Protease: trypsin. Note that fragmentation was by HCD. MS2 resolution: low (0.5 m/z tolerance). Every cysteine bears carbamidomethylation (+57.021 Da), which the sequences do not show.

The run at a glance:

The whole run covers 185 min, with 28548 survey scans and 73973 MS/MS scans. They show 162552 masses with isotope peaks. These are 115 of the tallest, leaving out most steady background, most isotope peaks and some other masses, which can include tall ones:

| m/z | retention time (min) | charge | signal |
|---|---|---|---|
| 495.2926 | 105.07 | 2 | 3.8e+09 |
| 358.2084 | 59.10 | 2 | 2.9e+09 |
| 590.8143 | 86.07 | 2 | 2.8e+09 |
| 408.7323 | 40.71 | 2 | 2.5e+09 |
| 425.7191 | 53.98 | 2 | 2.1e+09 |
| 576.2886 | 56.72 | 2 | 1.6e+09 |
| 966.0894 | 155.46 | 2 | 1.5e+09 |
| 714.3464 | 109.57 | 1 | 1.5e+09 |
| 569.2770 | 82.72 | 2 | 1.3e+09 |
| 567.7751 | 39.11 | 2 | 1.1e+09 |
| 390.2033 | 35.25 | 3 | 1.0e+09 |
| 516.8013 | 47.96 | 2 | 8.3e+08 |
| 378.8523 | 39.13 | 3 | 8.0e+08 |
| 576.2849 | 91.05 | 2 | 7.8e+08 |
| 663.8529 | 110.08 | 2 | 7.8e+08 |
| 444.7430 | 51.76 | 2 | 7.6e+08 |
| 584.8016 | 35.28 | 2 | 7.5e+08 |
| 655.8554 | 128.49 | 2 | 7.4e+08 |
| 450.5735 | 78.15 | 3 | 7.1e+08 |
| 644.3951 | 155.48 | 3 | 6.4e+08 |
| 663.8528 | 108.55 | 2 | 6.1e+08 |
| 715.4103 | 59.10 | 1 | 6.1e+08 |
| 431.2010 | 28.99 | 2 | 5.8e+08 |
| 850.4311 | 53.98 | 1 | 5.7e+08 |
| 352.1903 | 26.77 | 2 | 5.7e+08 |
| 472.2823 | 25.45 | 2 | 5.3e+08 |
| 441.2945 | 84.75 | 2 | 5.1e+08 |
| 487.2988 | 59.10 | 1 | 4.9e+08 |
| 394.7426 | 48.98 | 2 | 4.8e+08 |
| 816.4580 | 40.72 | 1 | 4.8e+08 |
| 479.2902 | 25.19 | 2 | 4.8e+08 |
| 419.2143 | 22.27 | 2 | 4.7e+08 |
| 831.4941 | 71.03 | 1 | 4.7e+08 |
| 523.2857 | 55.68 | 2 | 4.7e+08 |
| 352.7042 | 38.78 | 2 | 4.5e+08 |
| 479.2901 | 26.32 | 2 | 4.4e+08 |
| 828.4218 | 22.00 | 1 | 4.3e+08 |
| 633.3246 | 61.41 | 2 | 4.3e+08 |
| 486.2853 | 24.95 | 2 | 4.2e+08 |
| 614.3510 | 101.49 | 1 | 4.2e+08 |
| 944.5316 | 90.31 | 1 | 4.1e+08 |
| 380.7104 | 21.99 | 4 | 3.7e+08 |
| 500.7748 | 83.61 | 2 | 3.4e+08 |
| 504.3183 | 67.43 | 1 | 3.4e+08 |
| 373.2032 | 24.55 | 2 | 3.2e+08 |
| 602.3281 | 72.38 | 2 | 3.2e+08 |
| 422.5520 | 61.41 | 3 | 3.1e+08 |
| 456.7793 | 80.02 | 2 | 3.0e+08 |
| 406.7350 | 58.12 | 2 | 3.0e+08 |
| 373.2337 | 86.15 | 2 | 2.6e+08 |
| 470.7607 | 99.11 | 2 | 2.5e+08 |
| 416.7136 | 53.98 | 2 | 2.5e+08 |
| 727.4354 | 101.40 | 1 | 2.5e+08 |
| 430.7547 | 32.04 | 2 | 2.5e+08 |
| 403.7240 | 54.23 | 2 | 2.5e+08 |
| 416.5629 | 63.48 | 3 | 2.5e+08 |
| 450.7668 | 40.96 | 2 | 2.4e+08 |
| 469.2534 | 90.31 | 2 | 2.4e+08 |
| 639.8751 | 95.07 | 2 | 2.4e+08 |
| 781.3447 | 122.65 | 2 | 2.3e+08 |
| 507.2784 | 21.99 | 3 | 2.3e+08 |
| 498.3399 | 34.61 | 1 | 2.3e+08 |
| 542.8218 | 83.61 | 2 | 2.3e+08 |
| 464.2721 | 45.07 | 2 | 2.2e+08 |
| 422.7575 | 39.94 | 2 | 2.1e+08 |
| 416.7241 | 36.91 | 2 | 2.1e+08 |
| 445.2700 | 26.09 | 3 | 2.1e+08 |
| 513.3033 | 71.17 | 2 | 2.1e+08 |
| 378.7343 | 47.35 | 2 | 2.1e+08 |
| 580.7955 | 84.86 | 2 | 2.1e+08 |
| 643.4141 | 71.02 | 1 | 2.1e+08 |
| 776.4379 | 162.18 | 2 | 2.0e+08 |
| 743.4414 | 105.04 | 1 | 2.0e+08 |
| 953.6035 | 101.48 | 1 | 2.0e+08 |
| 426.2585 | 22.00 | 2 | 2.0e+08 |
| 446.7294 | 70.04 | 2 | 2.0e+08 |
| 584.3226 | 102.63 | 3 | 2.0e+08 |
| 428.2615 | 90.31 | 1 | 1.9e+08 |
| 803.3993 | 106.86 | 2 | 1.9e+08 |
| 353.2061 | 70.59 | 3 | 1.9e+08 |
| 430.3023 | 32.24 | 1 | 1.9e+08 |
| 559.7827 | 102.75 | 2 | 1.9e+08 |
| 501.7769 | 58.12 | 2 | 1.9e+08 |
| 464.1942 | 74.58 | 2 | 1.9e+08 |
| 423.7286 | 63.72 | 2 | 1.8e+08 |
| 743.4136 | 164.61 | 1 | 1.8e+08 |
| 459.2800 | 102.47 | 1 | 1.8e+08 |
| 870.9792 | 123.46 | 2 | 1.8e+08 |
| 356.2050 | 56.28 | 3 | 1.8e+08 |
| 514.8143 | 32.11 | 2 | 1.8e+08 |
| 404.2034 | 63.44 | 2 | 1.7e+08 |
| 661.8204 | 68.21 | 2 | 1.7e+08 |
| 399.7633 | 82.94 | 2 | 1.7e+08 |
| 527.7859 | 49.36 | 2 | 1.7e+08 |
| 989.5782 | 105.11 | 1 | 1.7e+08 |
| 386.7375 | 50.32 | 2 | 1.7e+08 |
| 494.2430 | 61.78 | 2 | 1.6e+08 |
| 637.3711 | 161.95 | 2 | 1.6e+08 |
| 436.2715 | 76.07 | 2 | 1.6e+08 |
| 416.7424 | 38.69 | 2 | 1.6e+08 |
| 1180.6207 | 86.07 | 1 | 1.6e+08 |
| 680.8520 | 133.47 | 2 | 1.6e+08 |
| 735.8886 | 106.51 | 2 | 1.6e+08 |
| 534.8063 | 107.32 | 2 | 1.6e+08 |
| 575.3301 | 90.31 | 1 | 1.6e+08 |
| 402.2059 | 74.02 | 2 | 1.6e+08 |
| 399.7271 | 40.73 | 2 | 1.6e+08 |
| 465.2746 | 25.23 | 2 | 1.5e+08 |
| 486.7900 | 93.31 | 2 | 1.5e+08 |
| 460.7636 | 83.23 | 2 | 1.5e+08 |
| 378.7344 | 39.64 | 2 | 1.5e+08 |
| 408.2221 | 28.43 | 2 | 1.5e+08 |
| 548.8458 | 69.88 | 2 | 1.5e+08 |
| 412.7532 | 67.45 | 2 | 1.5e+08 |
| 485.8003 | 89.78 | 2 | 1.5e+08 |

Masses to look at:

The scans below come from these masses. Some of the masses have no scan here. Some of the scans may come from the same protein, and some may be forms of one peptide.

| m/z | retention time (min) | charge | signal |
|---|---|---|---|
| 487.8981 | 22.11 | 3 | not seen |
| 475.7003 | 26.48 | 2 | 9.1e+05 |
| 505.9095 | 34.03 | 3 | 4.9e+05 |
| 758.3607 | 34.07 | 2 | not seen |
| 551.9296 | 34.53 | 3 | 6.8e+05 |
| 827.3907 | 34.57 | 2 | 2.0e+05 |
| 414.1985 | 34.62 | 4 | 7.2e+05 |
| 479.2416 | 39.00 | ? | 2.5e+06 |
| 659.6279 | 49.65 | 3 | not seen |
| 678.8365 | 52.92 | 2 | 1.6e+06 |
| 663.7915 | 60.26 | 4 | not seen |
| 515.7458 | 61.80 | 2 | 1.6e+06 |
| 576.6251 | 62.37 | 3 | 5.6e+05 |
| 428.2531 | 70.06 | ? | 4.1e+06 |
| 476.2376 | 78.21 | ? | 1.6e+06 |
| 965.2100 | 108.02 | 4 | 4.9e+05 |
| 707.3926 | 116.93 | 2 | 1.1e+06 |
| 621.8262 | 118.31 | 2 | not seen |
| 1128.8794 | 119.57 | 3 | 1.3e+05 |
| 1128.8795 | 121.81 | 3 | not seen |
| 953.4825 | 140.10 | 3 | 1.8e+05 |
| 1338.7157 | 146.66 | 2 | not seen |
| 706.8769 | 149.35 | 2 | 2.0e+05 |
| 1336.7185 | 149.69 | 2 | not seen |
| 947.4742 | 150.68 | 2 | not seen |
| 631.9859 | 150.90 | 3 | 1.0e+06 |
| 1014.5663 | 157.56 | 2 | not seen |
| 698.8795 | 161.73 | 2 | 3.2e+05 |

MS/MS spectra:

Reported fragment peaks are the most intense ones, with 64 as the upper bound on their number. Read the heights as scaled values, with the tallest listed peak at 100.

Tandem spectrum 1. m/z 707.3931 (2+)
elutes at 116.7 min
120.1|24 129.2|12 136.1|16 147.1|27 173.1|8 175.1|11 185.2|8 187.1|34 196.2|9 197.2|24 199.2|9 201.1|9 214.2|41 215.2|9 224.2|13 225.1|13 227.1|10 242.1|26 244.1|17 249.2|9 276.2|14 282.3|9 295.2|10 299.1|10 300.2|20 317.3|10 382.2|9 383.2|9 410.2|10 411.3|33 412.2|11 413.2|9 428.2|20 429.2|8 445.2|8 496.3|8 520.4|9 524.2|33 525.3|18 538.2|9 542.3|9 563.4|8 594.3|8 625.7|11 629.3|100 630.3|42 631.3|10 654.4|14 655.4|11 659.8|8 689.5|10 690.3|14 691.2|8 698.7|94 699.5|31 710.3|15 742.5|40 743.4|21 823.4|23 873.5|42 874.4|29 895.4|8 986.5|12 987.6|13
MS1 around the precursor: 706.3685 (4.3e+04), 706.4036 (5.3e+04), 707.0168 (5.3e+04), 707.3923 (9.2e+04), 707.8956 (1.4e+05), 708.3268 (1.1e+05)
Peptide candidates:
#1 QLGELMLPSQGLK (near certain)
Ion assignments: 147.1 -> y1; 317.3 -> y3; 445.2 -> y4; 629.3 -> y6; 742.5 -> y7; 873.5 -> y8; 986.5 -> y9; 242.1 -> b2; 299.1 -> b3; 428.2 -> b4; 129.2 -> y1-H2O; 224.2 -> b2-H2O; 225.1 -> b2-NH3; 410.2 -> b4-H2O; 411.3 -> b4-NH3; 524.2 -> b5-NH3; 214.2 -> a2; 698.7 -> precursor-H2O++; 412.2 -> b4-NH3 13C; 429.2 -> b4 13C; 630.3 -> y6 13C; 743.4 -> y7 13C; 874.4 -> y8 13C

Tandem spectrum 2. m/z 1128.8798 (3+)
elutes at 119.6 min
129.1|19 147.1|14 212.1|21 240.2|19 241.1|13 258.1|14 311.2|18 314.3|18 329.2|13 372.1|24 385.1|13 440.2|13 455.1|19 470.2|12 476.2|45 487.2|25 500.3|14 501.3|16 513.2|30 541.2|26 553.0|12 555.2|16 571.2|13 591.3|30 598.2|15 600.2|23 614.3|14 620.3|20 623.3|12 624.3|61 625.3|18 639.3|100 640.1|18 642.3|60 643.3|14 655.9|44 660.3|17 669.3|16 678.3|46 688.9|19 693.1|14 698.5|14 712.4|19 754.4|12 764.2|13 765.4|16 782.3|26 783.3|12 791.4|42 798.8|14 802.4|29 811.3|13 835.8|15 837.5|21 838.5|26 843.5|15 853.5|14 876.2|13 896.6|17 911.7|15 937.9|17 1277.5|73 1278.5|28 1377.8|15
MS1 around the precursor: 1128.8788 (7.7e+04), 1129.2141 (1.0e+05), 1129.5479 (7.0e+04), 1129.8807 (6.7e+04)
Peptide candidates:
#1 EKAELAPVNTEGALLDNGSVVPNCDISN[+0.9840]GGSQK (near certain)
Ion assignments: 147.1 -> y1; 476.2 -> y5; 591.3 -> y6; 678.3 -> y7; 791.4 -> y8; 1277.5 -> y12; 639.3 -> y12++; 688.9 -> y13++; 258.1 -> b2; 329.2 -> b3; 571.2 -> b5; 642.3 -> b6; 838.5 -> b8; 620.3 -> b12++; 655.9 -> b13++; 712.4 -> b14++; 129.1 -> y1-H2O; 660.3 -> y7-H2O; 240.2 -> b2-H2O; 311.2 -> b3-H2O; 440.2 -> b4-H2O; 624.3 -> b6-H2O; 643.3 -> b6 13C; 1278.5 -> y12 13C

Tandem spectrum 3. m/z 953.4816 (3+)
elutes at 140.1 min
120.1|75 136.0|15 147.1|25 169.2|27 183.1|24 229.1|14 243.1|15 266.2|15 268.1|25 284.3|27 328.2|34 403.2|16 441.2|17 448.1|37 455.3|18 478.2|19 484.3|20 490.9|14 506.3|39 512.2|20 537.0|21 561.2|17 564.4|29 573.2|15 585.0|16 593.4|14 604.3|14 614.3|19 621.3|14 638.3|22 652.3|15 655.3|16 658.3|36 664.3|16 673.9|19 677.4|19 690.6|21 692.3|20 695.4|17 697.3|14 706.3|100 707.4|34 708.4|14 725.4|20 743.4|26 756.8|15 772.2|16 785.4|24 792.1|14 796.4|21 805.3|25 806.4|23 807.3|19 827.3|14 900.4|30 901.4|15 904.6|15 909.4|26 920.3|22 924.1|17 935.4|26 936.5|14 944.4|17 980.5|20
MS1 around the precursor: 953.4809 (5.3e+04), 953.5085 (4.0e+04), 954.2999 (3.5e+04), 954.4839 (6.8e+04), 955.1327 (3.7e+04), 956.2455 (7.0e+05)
Peptide candidates:
#1 THLSEEVLAM[+15.9949]LSASSTLPAVVPAGCSSK (near certain)
Ion assignments: 147.1 -> y1; 706.3 -> y7; 805.3 -> y8; 403.2 -> y8++; 593.4 -> y12++; 120.1 -> b2++; 697.3 -> b6; 796.4 -> b7; 909.4 -> b8; 455.3 -> b8++; 980.5 -> b9; 490.9 -> b9++; 564.4 -> b10++; 664.3 -> b12++; 743.4 -> b14++; 707.4 -> y7 13C

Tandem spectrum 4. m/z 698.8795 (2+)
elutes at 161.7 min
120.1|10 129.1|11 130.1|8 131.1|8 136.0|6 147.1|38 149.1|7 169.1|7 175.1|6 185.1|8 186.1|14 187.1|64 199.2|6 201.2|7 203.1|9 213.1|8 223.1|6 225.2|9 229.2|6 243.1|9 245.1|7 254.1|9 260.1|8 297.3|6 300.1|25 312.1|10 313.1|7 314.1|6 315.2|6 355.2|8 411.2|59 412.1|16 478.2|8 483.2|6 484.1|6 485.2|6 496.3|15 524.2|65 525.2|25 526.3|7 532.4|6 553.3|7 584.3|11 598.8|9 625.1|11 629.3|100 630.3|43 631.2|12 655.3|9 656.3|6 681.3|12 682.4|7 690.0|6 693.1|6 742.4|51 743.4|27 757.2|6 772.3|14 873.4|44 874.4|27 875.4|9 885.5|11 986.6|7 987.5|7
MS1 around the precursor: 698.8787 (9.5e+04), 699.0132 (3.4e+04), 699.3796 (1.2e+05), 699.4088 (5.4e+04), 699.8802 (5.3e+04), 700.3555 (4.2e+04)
Relative to scan 1, this peptide measures about 17.03 Da lighter. Recurring here: that scan's y1, y6, y7, y8 and y9. Moved by the same mass: scan 1's b2 to 225.2, b4 to 411.2.
Peptide candidates:
#1 [-17.0265]-QLGELMLPSQGLK (near certain)
Ion assignments: 147.1 -> y1; 260.1 -> y2; 532.4 -> y5; 629.3 -> y6; 315.2 -> y6++; 742.4 -> y7; 873.4 -> y8; 986.6 -> y9; 225.2 -> b2; 411.2 -> b4; 524.2 -> b5; 655.3 -> b6; 129.1 -> y1-H2O; 243.1 -> y2-NH3; 300.1 -> y3-NH3; 254.1 -> a3; 496.3 -> a5; 690.0 -> precursor-H2O++; 412.1 -> b4 13C; 525.2 -> b5 13C; 630.3 -> y6 13C; 743.4 -> y7 13C; 874.4 -> y8 13C

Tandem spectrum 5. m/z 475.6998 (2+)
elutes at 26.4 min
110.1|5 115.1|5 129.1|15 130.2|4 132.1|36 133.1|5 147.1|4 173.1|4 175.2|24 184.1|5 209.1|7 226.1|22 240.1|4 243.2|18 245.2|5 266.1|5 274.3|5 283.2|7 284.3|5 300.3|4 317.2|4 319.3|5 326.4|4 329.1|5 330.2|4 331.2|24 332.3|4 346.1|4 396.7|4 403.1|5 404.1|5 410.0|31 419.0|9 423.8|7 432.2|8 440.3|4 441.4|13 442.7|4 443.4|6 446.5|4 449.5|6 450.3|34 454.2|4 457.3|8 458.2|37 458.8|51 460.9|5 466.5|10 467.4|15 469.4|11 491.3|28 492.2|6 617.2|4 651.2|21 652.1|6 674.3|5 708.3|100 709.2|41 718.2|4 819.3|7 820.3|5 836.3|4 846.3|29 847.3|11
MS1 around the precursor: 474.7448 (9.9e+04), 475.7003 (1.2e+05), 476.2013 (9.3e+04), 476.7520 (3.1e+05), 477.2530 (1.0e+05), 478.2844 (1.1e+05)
Peptide candidates:
#1 NQGCCGVR (near certain)
Ion assignments: 175.2 -> y1; 274.3 -> y2; 331.2 -> y3; 491.3 -> y4; 651.2 -> y5; 708.3 -> y6; 836.3 -> y7; 419.0 -> y7++; 243.2 -> b2; 300.3 -> b3; 819.3 -> y7-NH3; 226.1 -> b2-NH3; 283.2 -> b3-NH3; 432.2 -> a4; 466.5 -> precursor-H2O++; 492.2 -> y4 13C; 652.1 -> y5 13C; 709.2 -> y6 13C

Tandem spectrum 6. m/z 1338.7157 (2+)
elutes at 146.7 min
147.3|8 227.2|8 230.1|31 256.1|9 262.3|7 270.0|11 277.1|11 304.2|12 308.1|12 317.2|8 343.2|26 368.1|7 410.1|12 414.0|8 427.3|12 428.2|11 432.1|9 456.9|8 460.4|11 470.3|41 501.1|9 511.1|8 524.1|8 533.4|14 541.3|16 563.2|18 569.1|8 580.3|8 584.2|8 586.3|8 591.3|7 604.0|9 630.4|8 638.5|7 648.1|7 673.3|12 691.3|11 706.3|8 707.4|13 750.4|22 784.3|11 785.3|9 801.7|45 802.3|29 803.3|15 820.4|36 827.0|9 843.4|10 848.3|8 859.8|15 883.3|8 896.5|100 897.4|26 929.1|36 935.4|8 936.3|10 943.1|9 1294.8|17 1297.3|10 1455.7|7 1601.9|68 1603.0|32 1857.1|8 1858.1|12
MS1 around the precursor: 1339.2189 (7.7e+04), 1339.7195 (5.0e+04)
Peptide candidates:
#1 TQLW[+3.9949]ASEPGTPPLPTSLPSQNPILK (very likely)
Ion assignments: 147.3 -> y1; 470.3 -> y4; 584.2 -> y5; 896.5 -> y8; 1294.8 -> y12; 648.1 -> y12++; 1601.9 -> y15; 801.7 -> y15++; 1857.1 -> y18; 929.1 -> y18++; 230.1 -> b2; 343.2 -> b3; 533.4 -> b4; 691.3 -> b6; 820.4 -> b7; 586.3 -> b5-H2O; 673.3 -> b6-H2O; 802.3 -> b7-H2O; 897.4 -> y8 13C; 1603.0 -> y15 13C

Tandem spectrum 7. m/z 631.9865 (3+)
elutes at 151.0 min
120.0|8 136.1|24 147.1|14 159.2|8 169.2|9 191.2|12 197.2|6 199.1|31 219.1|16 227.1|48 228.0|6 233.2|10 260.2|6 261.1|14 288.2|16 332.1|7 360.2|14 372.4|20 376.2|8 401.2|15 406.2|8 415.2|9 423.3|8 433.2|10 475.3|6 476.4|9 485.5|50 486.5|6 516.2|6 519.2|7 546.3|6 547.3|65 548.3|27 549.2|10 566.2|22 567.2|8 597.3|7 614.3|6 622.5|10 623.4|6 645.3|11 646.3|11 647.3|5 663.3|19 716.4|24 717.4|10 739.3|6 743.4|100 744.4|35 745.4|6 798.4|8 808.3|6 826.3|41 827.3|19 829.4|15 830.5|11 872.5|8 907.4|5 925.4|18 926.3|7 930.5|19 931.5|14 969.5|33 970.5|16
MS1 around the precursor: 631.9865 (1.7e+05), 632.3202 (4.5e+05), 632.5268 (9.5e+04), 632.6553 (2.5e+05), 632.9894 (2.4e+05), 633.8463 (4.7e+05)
Peptide candidates:
#1 WTYDPYVPEPVPW[+3.9949]LK (very likely)
Ion assignments: 147.1 -> y1; 260.2 -> y2; 547.3 -> y4; 646.3 -> y5; 743.4 -> y6; 372.4 -> y6++; 872.5 -> y7; 969.5 -> y8; 485.5 -> y8++; 288.2 -> b2; 566.2 -> b4; 663.3 -> b5; 826.3 -> b6; 925.4 -> b7; 476.4 -> y8-H2O++; 645.3 -> b5-H2O; 808.3 -> b6-H2O; 907.4 -> b7-H2O; 423.3 -> a3; 798.4 -> a6; 433.2 -> y3-NH3 or b3-H2O; 136.1 -> imm. Y; 159.2 -> imm. W; 548.3 -> y4 13C; 567.2 -> b4 13C; 647.3 -> y5 13C; 744.4 -> y6 13C; 827.3 -> b6 13C; 926.3 -> b7 13C; 970.5 -> y8 13C

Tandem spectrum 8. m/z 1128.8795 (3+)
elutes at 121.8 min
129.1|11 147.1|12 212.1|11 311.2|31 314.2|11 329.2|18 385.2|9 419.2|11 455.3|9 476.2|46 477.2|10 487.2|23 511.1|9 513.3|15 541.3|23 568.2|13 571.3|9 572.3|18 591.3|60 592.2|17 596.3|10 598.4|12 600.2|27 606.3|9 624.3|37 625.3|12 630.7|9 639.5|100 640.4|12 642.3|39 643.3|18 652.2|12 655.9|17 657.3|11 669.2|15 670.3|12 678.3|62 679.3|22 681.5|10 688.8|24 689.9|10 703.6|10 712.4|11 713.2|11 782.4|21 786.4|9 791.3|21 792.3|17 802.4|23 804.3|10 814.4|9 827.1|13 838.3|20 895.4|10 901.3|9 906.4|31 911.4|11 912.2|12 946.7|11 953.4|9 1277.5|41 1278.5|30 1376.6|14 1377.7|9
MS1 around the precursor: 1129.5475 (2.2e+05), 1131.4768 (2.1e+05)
Same precursor as scan 2, but 2 min later. Recurring here: scan 2's y1, y5, y6, y7, y8, y12, y12++ and y13++.
Peptide candidates:
#1 EKAELAPVNTEGALLDNGSVVPNCDISN[+0.9840]GGSQK (very likely)
Ion assignments: 147.1 -> y1; 419.2 -> y4; 476.2 -> y5; 591.3 -> y6; 678.3 -> y7; 791.3 -> y8; 906.4 -> y9; 1277.5 -> y12; 639.5 -> y12++; 1376.6 -> y13; 688.8 -> y13++; 329.2 -> b3; 571.3 -> b5; 642.3 -> b6; 838.3 -> b8; 655.9 -> b13++; 712.4 -> b14++; 912.2 -> b18++; 129.1 -> y1-H2O; 311.2 -> b3-H2O; 624.3 -> b6-H2O; 946.7 -> b19-H2O++; 477.2 -> y5 13C; 592.2 -> y6 13C; 643.3 -> b6 13C; 679.3 -> y7 13C; 1278.5 -> y12 13C; 1377.7 -> y13 13C

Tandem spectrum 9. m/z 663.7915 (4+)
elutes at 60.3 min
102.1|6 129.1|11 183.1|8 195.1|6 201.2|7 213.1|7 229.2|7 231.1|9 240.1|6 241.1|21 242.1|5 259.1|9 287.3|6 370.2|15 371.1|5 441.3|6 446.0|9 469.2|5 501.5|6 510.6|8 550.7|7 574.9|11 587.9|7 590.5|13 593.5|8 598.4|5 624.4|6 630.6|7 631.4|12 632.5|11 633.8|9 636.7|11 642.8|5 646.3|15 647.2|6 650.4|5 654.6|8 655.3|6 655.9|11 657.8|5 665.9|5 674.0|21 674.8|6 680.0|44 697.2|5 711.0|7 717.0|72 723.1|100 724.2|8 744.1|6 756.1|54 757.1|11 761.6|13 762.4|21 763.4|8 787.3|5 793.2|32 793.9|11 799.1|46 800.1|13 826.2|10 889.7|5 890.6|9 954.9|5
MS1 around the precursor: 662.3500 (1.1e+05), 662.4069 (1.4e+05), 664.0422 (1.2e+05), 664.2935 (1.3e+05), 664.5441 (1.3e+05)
Peptide candidates:
#1 EEEVEEEEKEEDEEKGDW[+3.9949]KPR (very likely)
Ion assignments: 590.5 -> y4; 762.4 -> y6; 890.6 -> y7; 446.0 -> y7++; 574.9 -> y9++; 761.6 -> y12++; 636.7 -> y15+++; 680.0 -> y16+++; 723.1 -> y17+++; 756.1 -> y18+++; 799.1 -> y19+++; 259.1 -> b2; 241.1 -> b2-H2O; 370.2 -> b3-H2O; 469.2 -> b4-H2O; 102.1 -> a1; 231.1 -> a2; 763.4 -> y6 13C

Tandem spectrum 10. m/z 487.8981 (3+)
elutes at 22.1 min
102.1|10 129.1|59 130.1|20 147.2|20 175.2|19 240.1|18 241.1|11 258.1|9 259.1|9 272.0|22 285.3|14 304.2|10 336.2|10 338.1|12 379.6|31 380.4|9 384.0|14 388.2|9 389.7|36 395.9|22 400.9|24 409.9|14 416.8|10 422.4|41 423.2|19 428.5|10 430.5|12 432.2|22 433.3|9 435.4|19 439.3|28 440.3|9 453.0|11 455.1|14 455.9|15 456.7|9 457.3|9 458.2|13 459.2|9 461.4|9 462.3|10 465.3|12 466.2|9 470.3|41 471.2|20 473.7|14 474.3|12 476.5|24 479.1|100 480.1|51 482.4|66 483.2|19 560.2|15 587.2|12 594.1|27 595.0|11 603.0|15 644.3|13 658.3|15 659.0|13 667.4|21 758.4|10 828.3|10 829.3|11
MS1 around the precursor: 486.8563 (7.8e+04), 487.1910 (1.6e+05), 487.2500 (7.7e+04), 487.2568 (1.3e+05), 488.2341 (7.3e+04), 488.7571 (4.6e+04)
Peptide candidates:
#1 KEQEEEEQKER (near certain)
Ion assignments: 175.2 -> y1; 304.2 -> y2; 432.2 -> y3; 560.2 -> y4; 409.9 -> y6++; 474.3 -> y7++; 603.0 -> y9++; 667.4 -> y10++; 258.1 -> b2; 240.1 -> b2-H2O; 644.3 -> b5 or b10++; 433.3 -> y3 13C

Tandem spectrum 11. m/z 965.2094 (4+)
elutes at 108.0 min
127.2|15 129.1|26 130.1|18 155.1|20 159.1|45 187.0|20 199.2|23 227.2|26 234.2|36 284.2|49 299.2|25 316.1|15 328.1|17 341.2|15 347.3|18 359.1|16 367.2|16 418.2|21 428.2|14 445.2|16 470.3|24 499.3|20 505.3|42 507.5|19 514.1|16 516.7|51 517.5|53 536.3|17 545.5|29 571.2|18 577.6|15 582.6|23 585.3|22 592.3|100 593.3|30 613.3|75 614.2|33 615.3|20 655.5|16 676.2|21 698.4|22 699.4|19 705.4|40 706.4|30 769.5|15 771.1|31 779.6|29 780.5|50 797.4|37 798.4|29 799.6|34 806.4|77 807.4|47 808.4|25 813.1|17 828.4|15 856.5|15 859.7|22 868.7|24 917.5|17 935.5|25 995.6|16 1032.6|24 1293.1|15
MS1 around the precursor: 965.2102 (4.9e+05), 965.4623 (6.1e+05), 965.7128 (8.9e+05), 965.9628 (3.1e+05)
Peptide candidates:
#1 VAQKGEPSPTWESNITEKDSDPADGEGPETLSSALSK (near certain)
Ion assignments: 234.2 -> y2; 347.3 -> y3; 418.2 -> y4; 505.3 -> y5; 592.3 -> y6; 705.4 -> y7; 806.4 -> y8; 935.5 -> y9; 1032.6 -> y10; 516.7 -> y10++; 545.5 -> y11++; 299.2 -> b3; 613.3 -> b6; 797.4 -> b8; 995.6 -> b10; 813.1 -> b15++; 129.1 -> y1-H2O; 917.5 -> y9-H2O; 585.3 -> a6; 159.1 -> imm. W; 593.3 -> y6 13C; 614.2 -> b6 13C; 807.4 -> y8 13C

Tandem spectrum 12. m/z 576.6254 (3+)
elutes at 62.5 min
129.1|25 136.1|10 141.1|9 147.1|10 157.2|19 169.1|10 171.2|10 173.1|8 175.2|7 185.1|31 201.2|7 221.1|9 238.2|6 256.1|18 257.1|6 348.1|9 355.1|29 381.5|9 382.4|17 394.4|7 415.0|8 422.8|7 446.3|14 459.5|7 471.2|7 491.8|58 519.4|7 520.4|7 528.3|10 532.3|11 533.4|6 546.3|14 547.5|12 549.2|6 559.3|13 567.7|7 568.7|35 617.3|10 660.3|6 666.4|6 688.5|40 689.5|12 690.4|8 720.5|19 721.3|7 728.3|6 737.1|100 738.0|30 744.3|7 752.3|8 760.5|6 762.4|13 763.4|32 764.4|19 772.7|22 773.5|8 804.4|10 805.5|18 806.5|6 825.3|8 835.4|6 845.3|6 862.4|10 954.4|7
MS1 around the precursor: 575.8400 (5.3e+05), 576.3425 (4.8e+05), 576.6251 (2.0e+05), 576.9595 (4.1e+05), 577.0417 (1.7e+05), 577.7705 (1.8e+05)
Peptide candidates:
#1 SPAPPADKEAFAAEAQK (near certain)
Ion assignments: 147.1 -> y1; 546.3 -> y5; 617.3 -> y6; 835.4 -> y8; 688.5 -> y13++; 737.1 -> y14++; 491.8 -> y14+++; 772.7 -> y15++; 185.1 -> b2; 256.1 -> b3; 129.1 -> y1-H2O; 528.3 -> y5-H2O; 763.4 -> y15-H2O++; 157.2 -> a2; 764.4 -> y7 or b8

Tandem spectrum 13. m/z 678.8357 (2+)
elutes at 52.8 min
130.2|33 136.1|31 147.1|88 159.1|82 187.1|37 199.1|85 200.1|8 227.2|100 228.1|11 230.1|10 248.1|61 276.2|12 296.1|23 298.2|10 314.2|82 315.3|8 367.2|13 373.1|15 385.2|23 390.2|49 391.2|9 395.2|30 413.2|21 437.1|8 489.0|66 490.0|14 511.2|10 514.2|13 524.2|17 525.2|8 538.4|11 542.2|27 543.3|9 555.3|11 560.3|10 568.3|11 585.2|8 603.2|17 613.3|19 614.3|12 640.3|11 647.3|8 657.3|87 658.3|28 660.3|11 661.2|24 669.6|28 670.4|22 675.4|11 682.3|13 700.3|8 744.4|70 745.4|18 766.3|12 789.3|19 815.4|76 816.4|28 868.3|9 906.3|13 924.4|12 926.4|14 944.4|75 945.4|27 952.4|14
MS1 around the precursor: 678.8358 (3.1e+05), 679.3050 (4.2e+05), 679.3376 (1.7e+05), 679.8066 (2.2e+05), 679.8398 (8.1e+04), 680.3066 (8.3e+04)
Peptide candidates:
#1 PESVEASPAVNEK (near certain)
Ion assignments: 147.1 -> y1; 276.2 -> y2; 390.2 -> y3; 560.3 -> y5; 657.3 -> y6; 744.4 -> y7; 815.4 -> y8; 944.4 -> y9; 227.2 -> b2; 314.2 -> b3; 413.2 -> b4; 542.2 -> b5; 613.3 -> b6; 700.3 -> b7; 868.3 -> b9; 373.1 -> y3-NH3; 640.3 -> y6-NH3; 926.4 -> y9-H2O; 296.1 -> b3-H2O; 395.2 -> b4-H2O; 524.2 -> b5-H2O; 682.3 -> b7-H2O; 199.1 -> a2; 385.2 -> a4; 514.2 -> a5; 391.2 -> y3 13C; 658.3 -> y6 13C; 745.4 -> y7 13C; 816.4 -> y8 13C; 945.4 -> y9 13C

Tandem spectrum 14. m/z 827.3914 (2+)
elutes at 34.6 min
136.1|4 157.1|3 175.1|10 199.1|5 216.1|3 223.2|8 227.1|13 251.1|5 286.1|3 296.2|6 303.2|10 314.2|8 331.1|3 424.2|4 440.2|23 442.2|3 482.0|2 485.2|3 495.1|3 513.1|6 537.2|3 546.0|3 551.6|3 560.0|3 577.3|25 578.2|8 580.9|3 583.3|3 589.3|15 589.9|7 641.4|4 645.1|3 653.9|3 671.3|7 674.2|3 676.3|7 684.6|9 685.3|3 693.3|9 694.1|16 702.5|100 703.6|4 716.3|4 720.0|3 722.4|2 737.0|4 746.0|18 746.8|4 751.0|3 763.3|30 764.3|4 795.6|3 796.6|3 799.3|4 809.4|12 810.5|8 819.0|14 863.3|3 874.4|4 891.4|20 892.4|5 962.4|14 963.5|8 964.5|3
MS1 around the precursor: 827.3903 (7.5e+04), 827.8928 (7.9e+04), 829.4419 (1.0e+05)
Peptide candidates:
#1 YSPESQAQSVHHQR (near certain)
Ion assignments: 175.1 -> y1; 303.2 -> y2; 440.2 -> y3; 577.3 -> y4; 962.4 -> y8; 589.3 -> y10++; 653.9 -> y11++; 702.5 -> y12++; 746.0 -> y13++; 251.1 -> b2; 157.1 -> y1-H2O; 286.1 -> y2-NH3; 674.2 -> b6-H2O; 223.2 -> a2; 863.3 -> a8; 763.3 -> y6 or b7; 891.4 -> y7 or b8; 578.2 -> y4 13C; 963.5 -> y8 13C

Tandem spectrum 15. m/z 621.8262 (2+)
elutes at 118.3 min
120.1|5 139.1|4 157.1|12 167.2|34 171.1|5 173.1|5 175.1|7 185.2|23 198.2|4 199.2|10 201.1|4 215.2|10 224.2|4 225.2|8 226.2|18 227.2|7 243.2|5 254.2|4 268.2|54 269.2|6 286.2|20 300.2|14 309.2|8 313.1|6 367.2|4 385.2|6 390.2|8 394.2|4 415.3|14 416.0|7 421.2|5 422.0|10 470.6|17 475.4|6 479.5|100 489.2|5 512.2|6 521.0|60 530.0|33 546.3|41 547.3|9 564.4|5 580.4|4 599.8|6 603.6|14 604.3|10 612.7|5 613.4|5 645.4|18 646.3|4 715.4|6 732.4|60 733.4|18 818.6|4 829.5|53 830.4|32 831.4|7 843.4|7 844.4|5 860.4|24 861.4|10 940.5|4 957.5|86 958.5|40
Peptide candidates:
#1 PSTPQSVGVNTR (near certain)
Ion assignments: 175.1 -> y1; 390.2 -> y3; 489.2 -> y4; 546.3 -> y5; 645.4 -> y6; 732.4 -> y7; 860.4 -> y8; 957.5 -> y9; 479.5 -> y9++; 530.0 -> y10++; 185.2 -> b2; 286.2 -> b3; 715.4 -> y7-NH3; 843.4 -> y8-NH3; 940.5 -> y9-NH3; 268.2 -> b3-H2O; 580.4 -> b6-H2O; 157.1 -> a2 or y1-H2O; 547.3 -> y5 13C; 646.3 -> y6 13C; 733.4 -> y7 13C; 861.4 -> y8 13C; 958.5 -> y9 13C

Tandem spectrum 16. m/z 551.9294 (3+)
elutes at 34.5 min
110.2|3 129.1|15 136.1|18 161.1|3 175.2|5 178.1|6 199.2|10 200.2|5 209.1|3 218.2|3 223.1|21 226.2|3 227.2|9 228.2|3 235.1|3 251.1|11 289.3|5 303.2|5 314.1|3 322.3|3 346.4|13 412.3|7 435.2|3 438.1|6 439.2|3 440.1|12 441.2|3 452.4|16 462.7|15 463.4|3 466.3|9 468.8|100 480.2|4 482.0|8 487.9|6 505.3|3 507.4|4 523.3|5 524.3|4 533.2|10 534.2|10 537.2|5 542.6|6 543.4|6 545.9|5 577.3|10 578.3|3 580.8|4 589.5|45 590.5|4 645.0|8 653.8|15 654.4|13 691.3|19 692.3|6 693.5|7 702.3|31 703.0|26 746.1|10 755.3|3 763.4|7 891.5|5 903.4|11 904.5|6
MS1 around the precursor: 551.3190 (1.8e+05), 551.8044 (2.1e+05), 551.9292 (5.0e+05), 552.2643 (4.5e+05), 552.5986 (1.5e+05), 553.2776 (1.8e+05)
Same neutral mass as scan 14, in a different charge state and at about the same time. Shared peaks include that scan's y1, y2, y3, y4, y10++, y11++, y12++ and y13++.
Peptide candidates:
#1 YSPESQAQSVHHQR (near certain)
Ion assignments: 175.2 -> y1; 303.2 -> y2; 440.1 -> y3; 577.3 -> y4; 589.5 -> y10++; 653.8 -> y11++; 702.3 -> y12++; 468.8 -> y12+++; 746.1 -> y13++; 251.1 -> b2; 223.1 -> a2; 110.2 -> imm. H; 136.1 -> imm. Y; 441.2 -> y3 13C; 578.3 -> y4 13C

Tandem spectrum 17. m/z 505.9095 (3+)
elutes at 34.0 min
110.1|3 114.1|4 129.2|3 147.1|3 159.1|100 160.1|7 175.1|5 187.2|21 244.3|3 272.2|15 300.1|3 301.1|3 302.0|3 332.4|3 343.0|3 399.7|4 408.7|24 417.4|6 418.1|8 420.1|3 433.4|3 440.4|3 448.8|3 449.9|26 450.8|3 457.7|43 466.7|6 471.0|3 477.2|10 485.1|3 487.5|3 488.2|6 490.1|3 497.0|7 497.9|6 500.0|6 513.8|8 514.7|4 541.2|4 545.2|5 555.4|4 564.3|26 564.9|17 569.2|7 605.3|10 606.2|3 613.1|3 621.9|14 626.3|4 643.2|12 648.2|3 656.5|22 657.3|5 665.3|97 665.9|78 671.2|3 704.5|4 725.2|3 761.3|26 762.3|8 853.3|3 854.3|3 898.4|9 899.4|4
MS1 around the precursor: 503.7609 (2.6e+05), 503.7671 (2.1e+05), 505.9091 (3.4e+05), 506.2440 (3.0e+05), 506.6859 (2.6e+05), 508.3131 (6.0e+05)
Peptide candidates:
#1 SVSDTGAHGVQGSSAR (near certain)
Ion assignments: 175.1 -> y1; 420.1 -> y4; 477.2 -> y5; 605.3 -> y6; 704.5 -> y7; 761.3 -> y8; 898.4 -> y9; 449.9 -> y9++; 513.8 -> y11++; 564.3 -> y12++; 621.9 -> y13++; 665.3 -> y14++; 187.2 -> b2; 656.5 -> y14-H2O++; 159.1 -> a2; 110.1 -> imm. H; 606.2 -> y6 13C; 762.3 -> y8 13C; 899.4 -> y9 13C

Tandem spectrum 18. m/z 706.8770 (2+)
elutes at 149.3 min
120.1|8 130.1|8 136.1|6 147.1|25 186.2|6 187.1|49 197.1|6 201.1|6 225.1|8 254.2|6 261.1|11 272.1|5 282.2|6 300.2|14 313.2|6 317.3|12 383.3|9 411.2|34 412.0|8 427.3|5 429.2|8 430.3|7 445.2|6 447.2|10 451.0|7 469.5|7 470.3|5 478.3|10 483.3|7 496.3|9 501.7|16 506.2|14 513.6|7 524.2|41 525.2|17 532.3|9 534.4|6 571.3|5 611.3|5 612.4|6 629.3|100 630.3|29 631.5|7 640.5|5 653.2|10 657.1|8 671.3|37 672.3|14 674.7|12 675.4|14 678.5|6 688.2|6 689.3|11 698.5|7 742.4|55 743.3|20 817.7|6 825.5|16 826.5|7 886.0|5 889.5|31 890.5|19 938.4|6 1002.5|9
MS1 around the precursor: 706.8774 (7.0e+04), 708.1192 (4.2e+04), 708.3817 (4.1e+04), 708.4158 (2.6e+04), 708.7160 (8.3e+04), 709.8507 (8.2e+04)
Against scan 4, this peptide measures about 15.99 Da heavier. Recurring here: scan 4's b2, b4, b5, y1, y5, y6 and y7. Moved by the same mass: scan 4's b6 to 671.3, y8 to 889.5, y9 to 1002.5.
Peptide candidates:
#1 [-17.0265]-QLGELM[+15.9949]LPSQGLK (near certain)
Ion assignments: 147.1 -> y1; 317.3 -> y3; 445.2 -> y4; 532.3 -> y5; 629.3 -> y6; 742.4 -> y7; 889.5 -> y8; 1002.5 -> y9; 501.7 -> y9++; 225.1 -> b2; 282.2 -> b3; 411.2 -> b4; 524.2 -> b5; 671.3 -> b6; 130.1 -> y1-NH3; 300.2 -> y3-NH3; 427.3 -> y4-H2O; 611.3 -> y6-H2O; 612.4 -> y6-NH3; 506.2 -> b5-H2O; 653.2 -> b6-H2O; 197.1 -> a2; 254.2 -> a3; 496.3 -> a5; 412.0 -> b4 13C; 525.2 -> b5 13C; 630.3 -> y6 13C; 672.3 -> b6 13C; 743.3 -> y7 13C; 890.5 -> y8 13C

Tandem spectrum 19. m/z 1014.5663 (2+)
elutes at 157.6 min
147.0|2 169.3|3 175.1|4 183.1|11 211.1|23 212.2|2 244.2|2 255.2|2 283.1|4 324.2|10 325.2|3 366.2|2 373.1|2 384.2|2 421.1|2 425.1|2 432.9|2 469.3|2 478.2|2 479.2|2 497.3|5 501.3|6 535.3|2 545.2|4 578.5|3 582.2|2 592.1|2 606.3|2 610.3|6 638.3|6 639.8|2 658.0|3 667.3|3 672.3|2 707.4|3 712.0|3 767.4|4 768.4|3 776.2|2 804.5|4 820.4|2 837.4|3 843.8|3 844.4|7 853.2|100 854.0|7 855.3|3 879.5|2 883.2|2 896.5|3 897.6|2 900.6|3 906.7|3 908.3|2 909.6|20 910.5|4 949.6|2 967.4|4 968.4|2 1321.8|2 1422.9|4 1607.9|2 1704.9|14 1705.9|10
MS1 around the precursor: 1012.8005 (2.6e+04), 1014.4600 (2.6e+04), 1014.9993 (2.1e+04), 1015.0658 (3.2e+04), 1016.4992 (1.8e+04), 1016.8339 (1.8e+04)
Peptide candidates:
#1 PLLPGGATLLQAEEHGGLVR (near certain)
Ion assignments: 175.1 -> y1; 501.3 -> y5; 638.3 -> y6; 767.4 -> y7; 896.5 -> y8; 967.4 -> y9; 1422.9 -> y13; 712.0 -> y13++; 1607.9 -> y16; 804.5 -> y16++; 1704.9 -> y17; 853.2 -> y17++; 909.6 -> y18++; 211.1 -> b2; 324.2 -> b3; 606.3 -> b7; 707.4 -> b8; 879.5 -> y8-NH3; 949.6 -> y9-H2O; 900.6 -> y18-H2O++; 183.1 -> a2; 968.4 -> y9 13C; 1705.9 -> y17 13C

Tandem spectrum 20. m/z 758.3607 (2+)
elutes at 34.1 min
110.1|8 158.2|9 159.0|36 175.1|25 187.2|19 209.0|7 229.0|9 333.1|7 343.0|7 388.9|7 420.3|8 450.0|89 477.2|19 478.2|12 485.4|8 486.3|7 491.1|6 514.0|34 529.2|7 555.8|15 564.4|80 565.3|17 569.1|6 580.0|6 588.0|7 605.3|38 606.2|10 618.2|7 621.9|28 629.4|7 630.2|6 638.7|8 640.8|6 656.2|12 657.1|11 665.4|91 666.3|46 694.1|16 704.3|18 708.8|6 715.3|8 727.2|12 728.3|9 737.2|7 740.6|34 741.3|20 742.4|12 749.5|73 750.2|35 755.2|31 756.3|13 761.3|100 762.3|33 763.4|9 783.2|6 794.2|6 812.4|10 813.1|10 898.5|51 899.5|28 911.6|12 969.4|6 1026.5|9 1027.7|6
The same neutral mass as scan 17, at another charge and at about the same time. Shared peaks include that scan's y7, y8, y9, y9++, y11++, y12++, y13++ and y14++.
Peptide candidates:
#1 SVSDTGAHGVQGSSAR (near certain)
Ion assignments: 175.1 -> y1; 333.1 -> y3; 420.3 -> y4; 477.2 -> y5; 605.3 -> y6; 704.3 -> y7; 761.3 -> y8; 898.5 -> y9; 450.0 -> y9++; 969.4 -> y10; 485.4 -> y10++; 1026.5 -> y11; 514.0 -> y11++; 564.4 -> y12++; 621.9 -> y13++; 665.4 -> y14++; 187.2 -> b2; 618.2 -> b7; 755.2 -> b8; 812.4 -> b9; 911.6 -> b10; 158.2 -> y1-NH3; 229.0 -> y2-NH3; 529.2 -> b6-H2O; 737.2 -> b8-H2O; 794.2 -> b9-H2O; 159.0 -> a2; 749.5 -> precursor-H2O++; 110.1 -> imm. H; 606.2 -> y6 13C; 756.3 -> b8 13C; 762.3 -> y8 13C; 899.5 -> y9 13C; 1027.7 -> y11 13C

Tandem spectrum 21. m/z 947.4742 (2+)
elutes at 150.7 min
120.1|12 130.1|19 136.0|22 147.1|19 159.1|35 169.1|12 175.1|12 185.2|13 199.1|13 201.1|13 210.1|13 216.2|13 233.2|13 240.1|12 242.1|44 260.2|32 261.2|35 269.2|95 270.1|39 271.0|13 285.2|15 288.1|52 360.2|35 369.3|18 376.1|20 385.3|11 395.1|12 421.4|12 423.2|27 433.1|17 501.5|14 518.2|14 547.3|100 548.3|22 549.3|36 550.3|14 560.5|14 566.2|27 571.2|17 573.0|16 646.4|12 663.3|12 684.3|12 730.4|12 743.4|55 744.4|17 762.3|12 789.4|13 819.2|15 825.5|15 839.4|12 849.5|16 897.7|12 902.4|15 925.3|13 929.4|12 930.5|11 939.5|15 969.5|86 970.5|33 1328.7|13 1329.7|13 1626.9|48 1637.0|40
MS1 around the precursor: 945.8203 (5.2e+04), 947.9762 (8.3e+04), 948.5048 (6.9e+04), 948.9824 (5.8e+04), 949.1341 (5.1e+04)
Same neutral mass as scan 7, in a different charge state and at about the same time. The peaks in common include scan 7's b5, b7, y1, y2, y4, y5, y6 and y8.
Peptide candidates:
#1 WTYDPYVPEPVPW[+3.9949]LK (very likely)
Ion assignments: 147.1 -> y1; 260.2 -> y2; 547.3 -> y4; 646.4 -> y5; 743.4 -> y6; 969.5 -> y8; 1328.7 -> y11; 288.1 -> b2; 566.2 -> b4; 663.3 -> b5; 925.3 -> b7; 130.1 -> y1-NH3; 242.1 -> y2-H2O; 433.1 -> b3-H2O; 423.2 -> a3; 136.0 -> imm. Y; 744.4 -> y6 13C; 970.5 -> y8 13C; 1329.7 -> y11 13C

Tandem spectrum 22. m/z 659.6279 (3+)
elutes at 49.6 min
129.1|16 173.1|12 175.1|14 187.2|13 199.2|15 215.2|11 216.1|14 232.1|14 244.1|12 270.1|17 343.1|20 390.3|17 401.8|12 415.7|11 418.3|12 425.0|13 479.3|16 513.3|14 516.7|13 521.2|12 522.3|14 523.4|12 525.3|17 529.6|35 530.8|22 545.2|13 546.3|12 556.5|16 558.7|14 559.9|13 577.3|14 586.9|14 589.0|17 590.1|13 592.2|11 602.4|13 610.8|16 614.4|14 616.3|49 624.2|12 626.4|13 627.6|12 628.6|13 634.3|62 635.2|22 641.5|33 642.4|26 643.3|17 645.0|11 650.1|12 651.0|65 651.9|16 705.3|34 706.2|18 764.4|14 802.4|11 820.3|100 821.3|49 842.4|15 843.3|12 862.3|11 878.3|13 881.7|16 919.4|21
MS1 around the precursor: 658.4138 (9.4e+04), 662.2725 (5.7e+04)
Peptide candidates:
#1 ASEKEAPEDTVDAGEEGSR (near certain)
Ion assignments: 175.1 -> y1; 577.3 -> y5; 634.3 -> y6; 705.3 -> y7; 820.3 -> y8; 919.4 -> y9; 545.2 -> b5; 616.3 -> b6; 842.4 -> b8; 479.3 -> b9++; 529.6 -> b10++; 244.1 -> y2-H2O; 270.1 -> b3-H2O; 635.2 -> y6 13C; 706.2 -> y7 13C; 821.3 -> y8 13C

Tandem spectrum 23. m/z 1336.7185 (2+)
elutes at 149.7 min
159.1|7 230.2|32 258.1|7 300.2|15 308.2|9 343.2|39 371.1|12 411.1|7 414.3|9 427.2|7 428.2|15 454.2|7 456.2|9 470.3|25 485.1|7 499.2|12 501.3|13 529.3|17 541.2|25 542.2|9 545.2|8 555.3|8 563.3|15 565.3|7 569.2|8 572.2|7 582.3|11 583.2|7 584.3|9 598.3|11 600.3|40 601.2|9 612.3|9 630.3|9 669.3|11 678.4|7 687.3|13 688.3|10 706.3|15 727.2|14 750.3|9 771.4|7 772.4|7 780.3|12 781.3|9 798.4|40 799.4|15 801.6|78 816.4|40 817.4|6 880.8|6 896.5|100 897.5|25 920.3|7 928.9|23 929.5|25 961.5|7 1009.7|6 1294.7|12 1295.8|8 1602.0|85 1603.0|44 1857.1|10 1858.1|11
Against scan 6, this peptide measures about 3.99 Da lighter. Recurring here: scan 6's y4, y5, y8, y12, y15, y15++, y18 and y18++. Shifted by that mass: scan 6's b4 to 529.3, b6 to 687.3, b7 to 816.4.
Peptide candidates:
#1 TQLWASEPGTPPLPTSLPSQNPILK (near certain)
Ion assignments: 470.3 -> y4; 584.3 -> y5; 896.5 -> y8; 1009.7 -> y9; 1294.7 -> y12; 1602.0 -> y15; 801.6 -> y15++; 880.8 -> y17++; 1857.1 -> y18; 928.9 -> y18++; 230.2 -> b2; 343.2 -> b3; 529.3 -> b4; 600.3 -> b5; 687.3 -> b6; 816.4 -> b7; 582.3 -> b5-H2O; 669.3 -> b6-H2O; 798.4 -> b7-H2O; 501.3 -> a4; 572.2 -> a5; 159.1 -> imm. W; 601.2 -> b5 13C; 817.4 -> b7 13C; 897.5 -> y8 13C; 1295.8 -> y12 13C; 1603.0 -> y15 13C; 1858.1 -> y18 13C

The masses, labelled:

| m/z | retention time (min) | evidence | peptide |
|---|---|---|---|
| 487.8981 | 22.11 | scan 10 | KEQEEEEQKER |
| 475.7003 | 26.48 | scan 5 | NQGCCGVR |
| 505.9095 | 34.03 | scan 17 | SVSDTGAHGVQGSSAR |
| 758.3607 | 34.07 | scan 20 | SVSDTGAHGVQGSSAR |
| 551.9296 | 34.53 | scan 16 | YSPESQAQSVHHQR |
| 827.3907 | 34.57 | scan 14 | YSPESQAQSVHHQR |
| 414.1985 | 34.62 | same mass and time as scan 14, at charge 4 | YSPESQAQSVHHQR |
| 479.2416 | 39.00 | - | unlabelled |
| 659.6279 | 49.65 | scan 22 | ASEKEAPEDTVDAGEEGSR |
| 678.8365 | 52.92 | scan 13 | PESVEASPAVNEK |
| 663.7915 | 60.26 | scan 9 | EEEVEEEEKEEDEEKGDW[+3.9949]KPR |
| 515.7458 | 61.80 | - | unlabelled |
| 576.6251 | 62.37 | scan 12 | SPAPPADKEAFAAEAQK |
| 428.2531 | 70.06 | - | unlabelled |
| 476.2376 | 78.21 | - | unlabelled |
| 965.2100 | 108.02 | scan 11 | VAQKGEPSPTWESNITEKDSDPADGEGPETLSSALSK |
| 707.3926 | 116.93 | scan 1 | QLGELMLPSQGLK |
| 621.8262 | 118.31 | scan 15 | PSTPQSVGVNTR |
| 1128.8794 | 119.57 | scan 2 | EKAELAPVNTEGALLDNGSVVPNCDISN[+0.9840]GGSQK |
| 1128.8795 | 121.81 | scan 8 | EKAELAPVNTEGALLDNGSVVPNCDISN[+0.9840]GGSQK |
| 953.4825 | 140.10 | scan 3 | THLSEEVLAM[+15.9949]LSASSTLPAVVPAGCSSK |
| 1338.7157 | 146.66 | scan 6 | TQLW[+3.9949]ASEPGTPPLPTSLPSQNPILK |
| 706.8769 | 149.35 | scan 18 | [-17.0265]-QLGELM[+15.9949]LPSQGLK |
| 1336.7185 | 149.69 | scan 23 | TQLWASEPGTPPLPTSLPSQNPILK |
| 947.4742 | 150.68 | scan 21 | WTYDPYVPEPVPW[+3.9949]LK |
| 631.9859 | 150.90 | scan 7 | WTYDPYVPEPVPW[+3.9949]LK |
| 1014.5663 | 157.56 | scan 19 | PLLPGGATLLQAEEHGGLVR |
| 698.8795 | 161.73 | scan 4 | [-17.0265]-QLGELMLPSQGLK |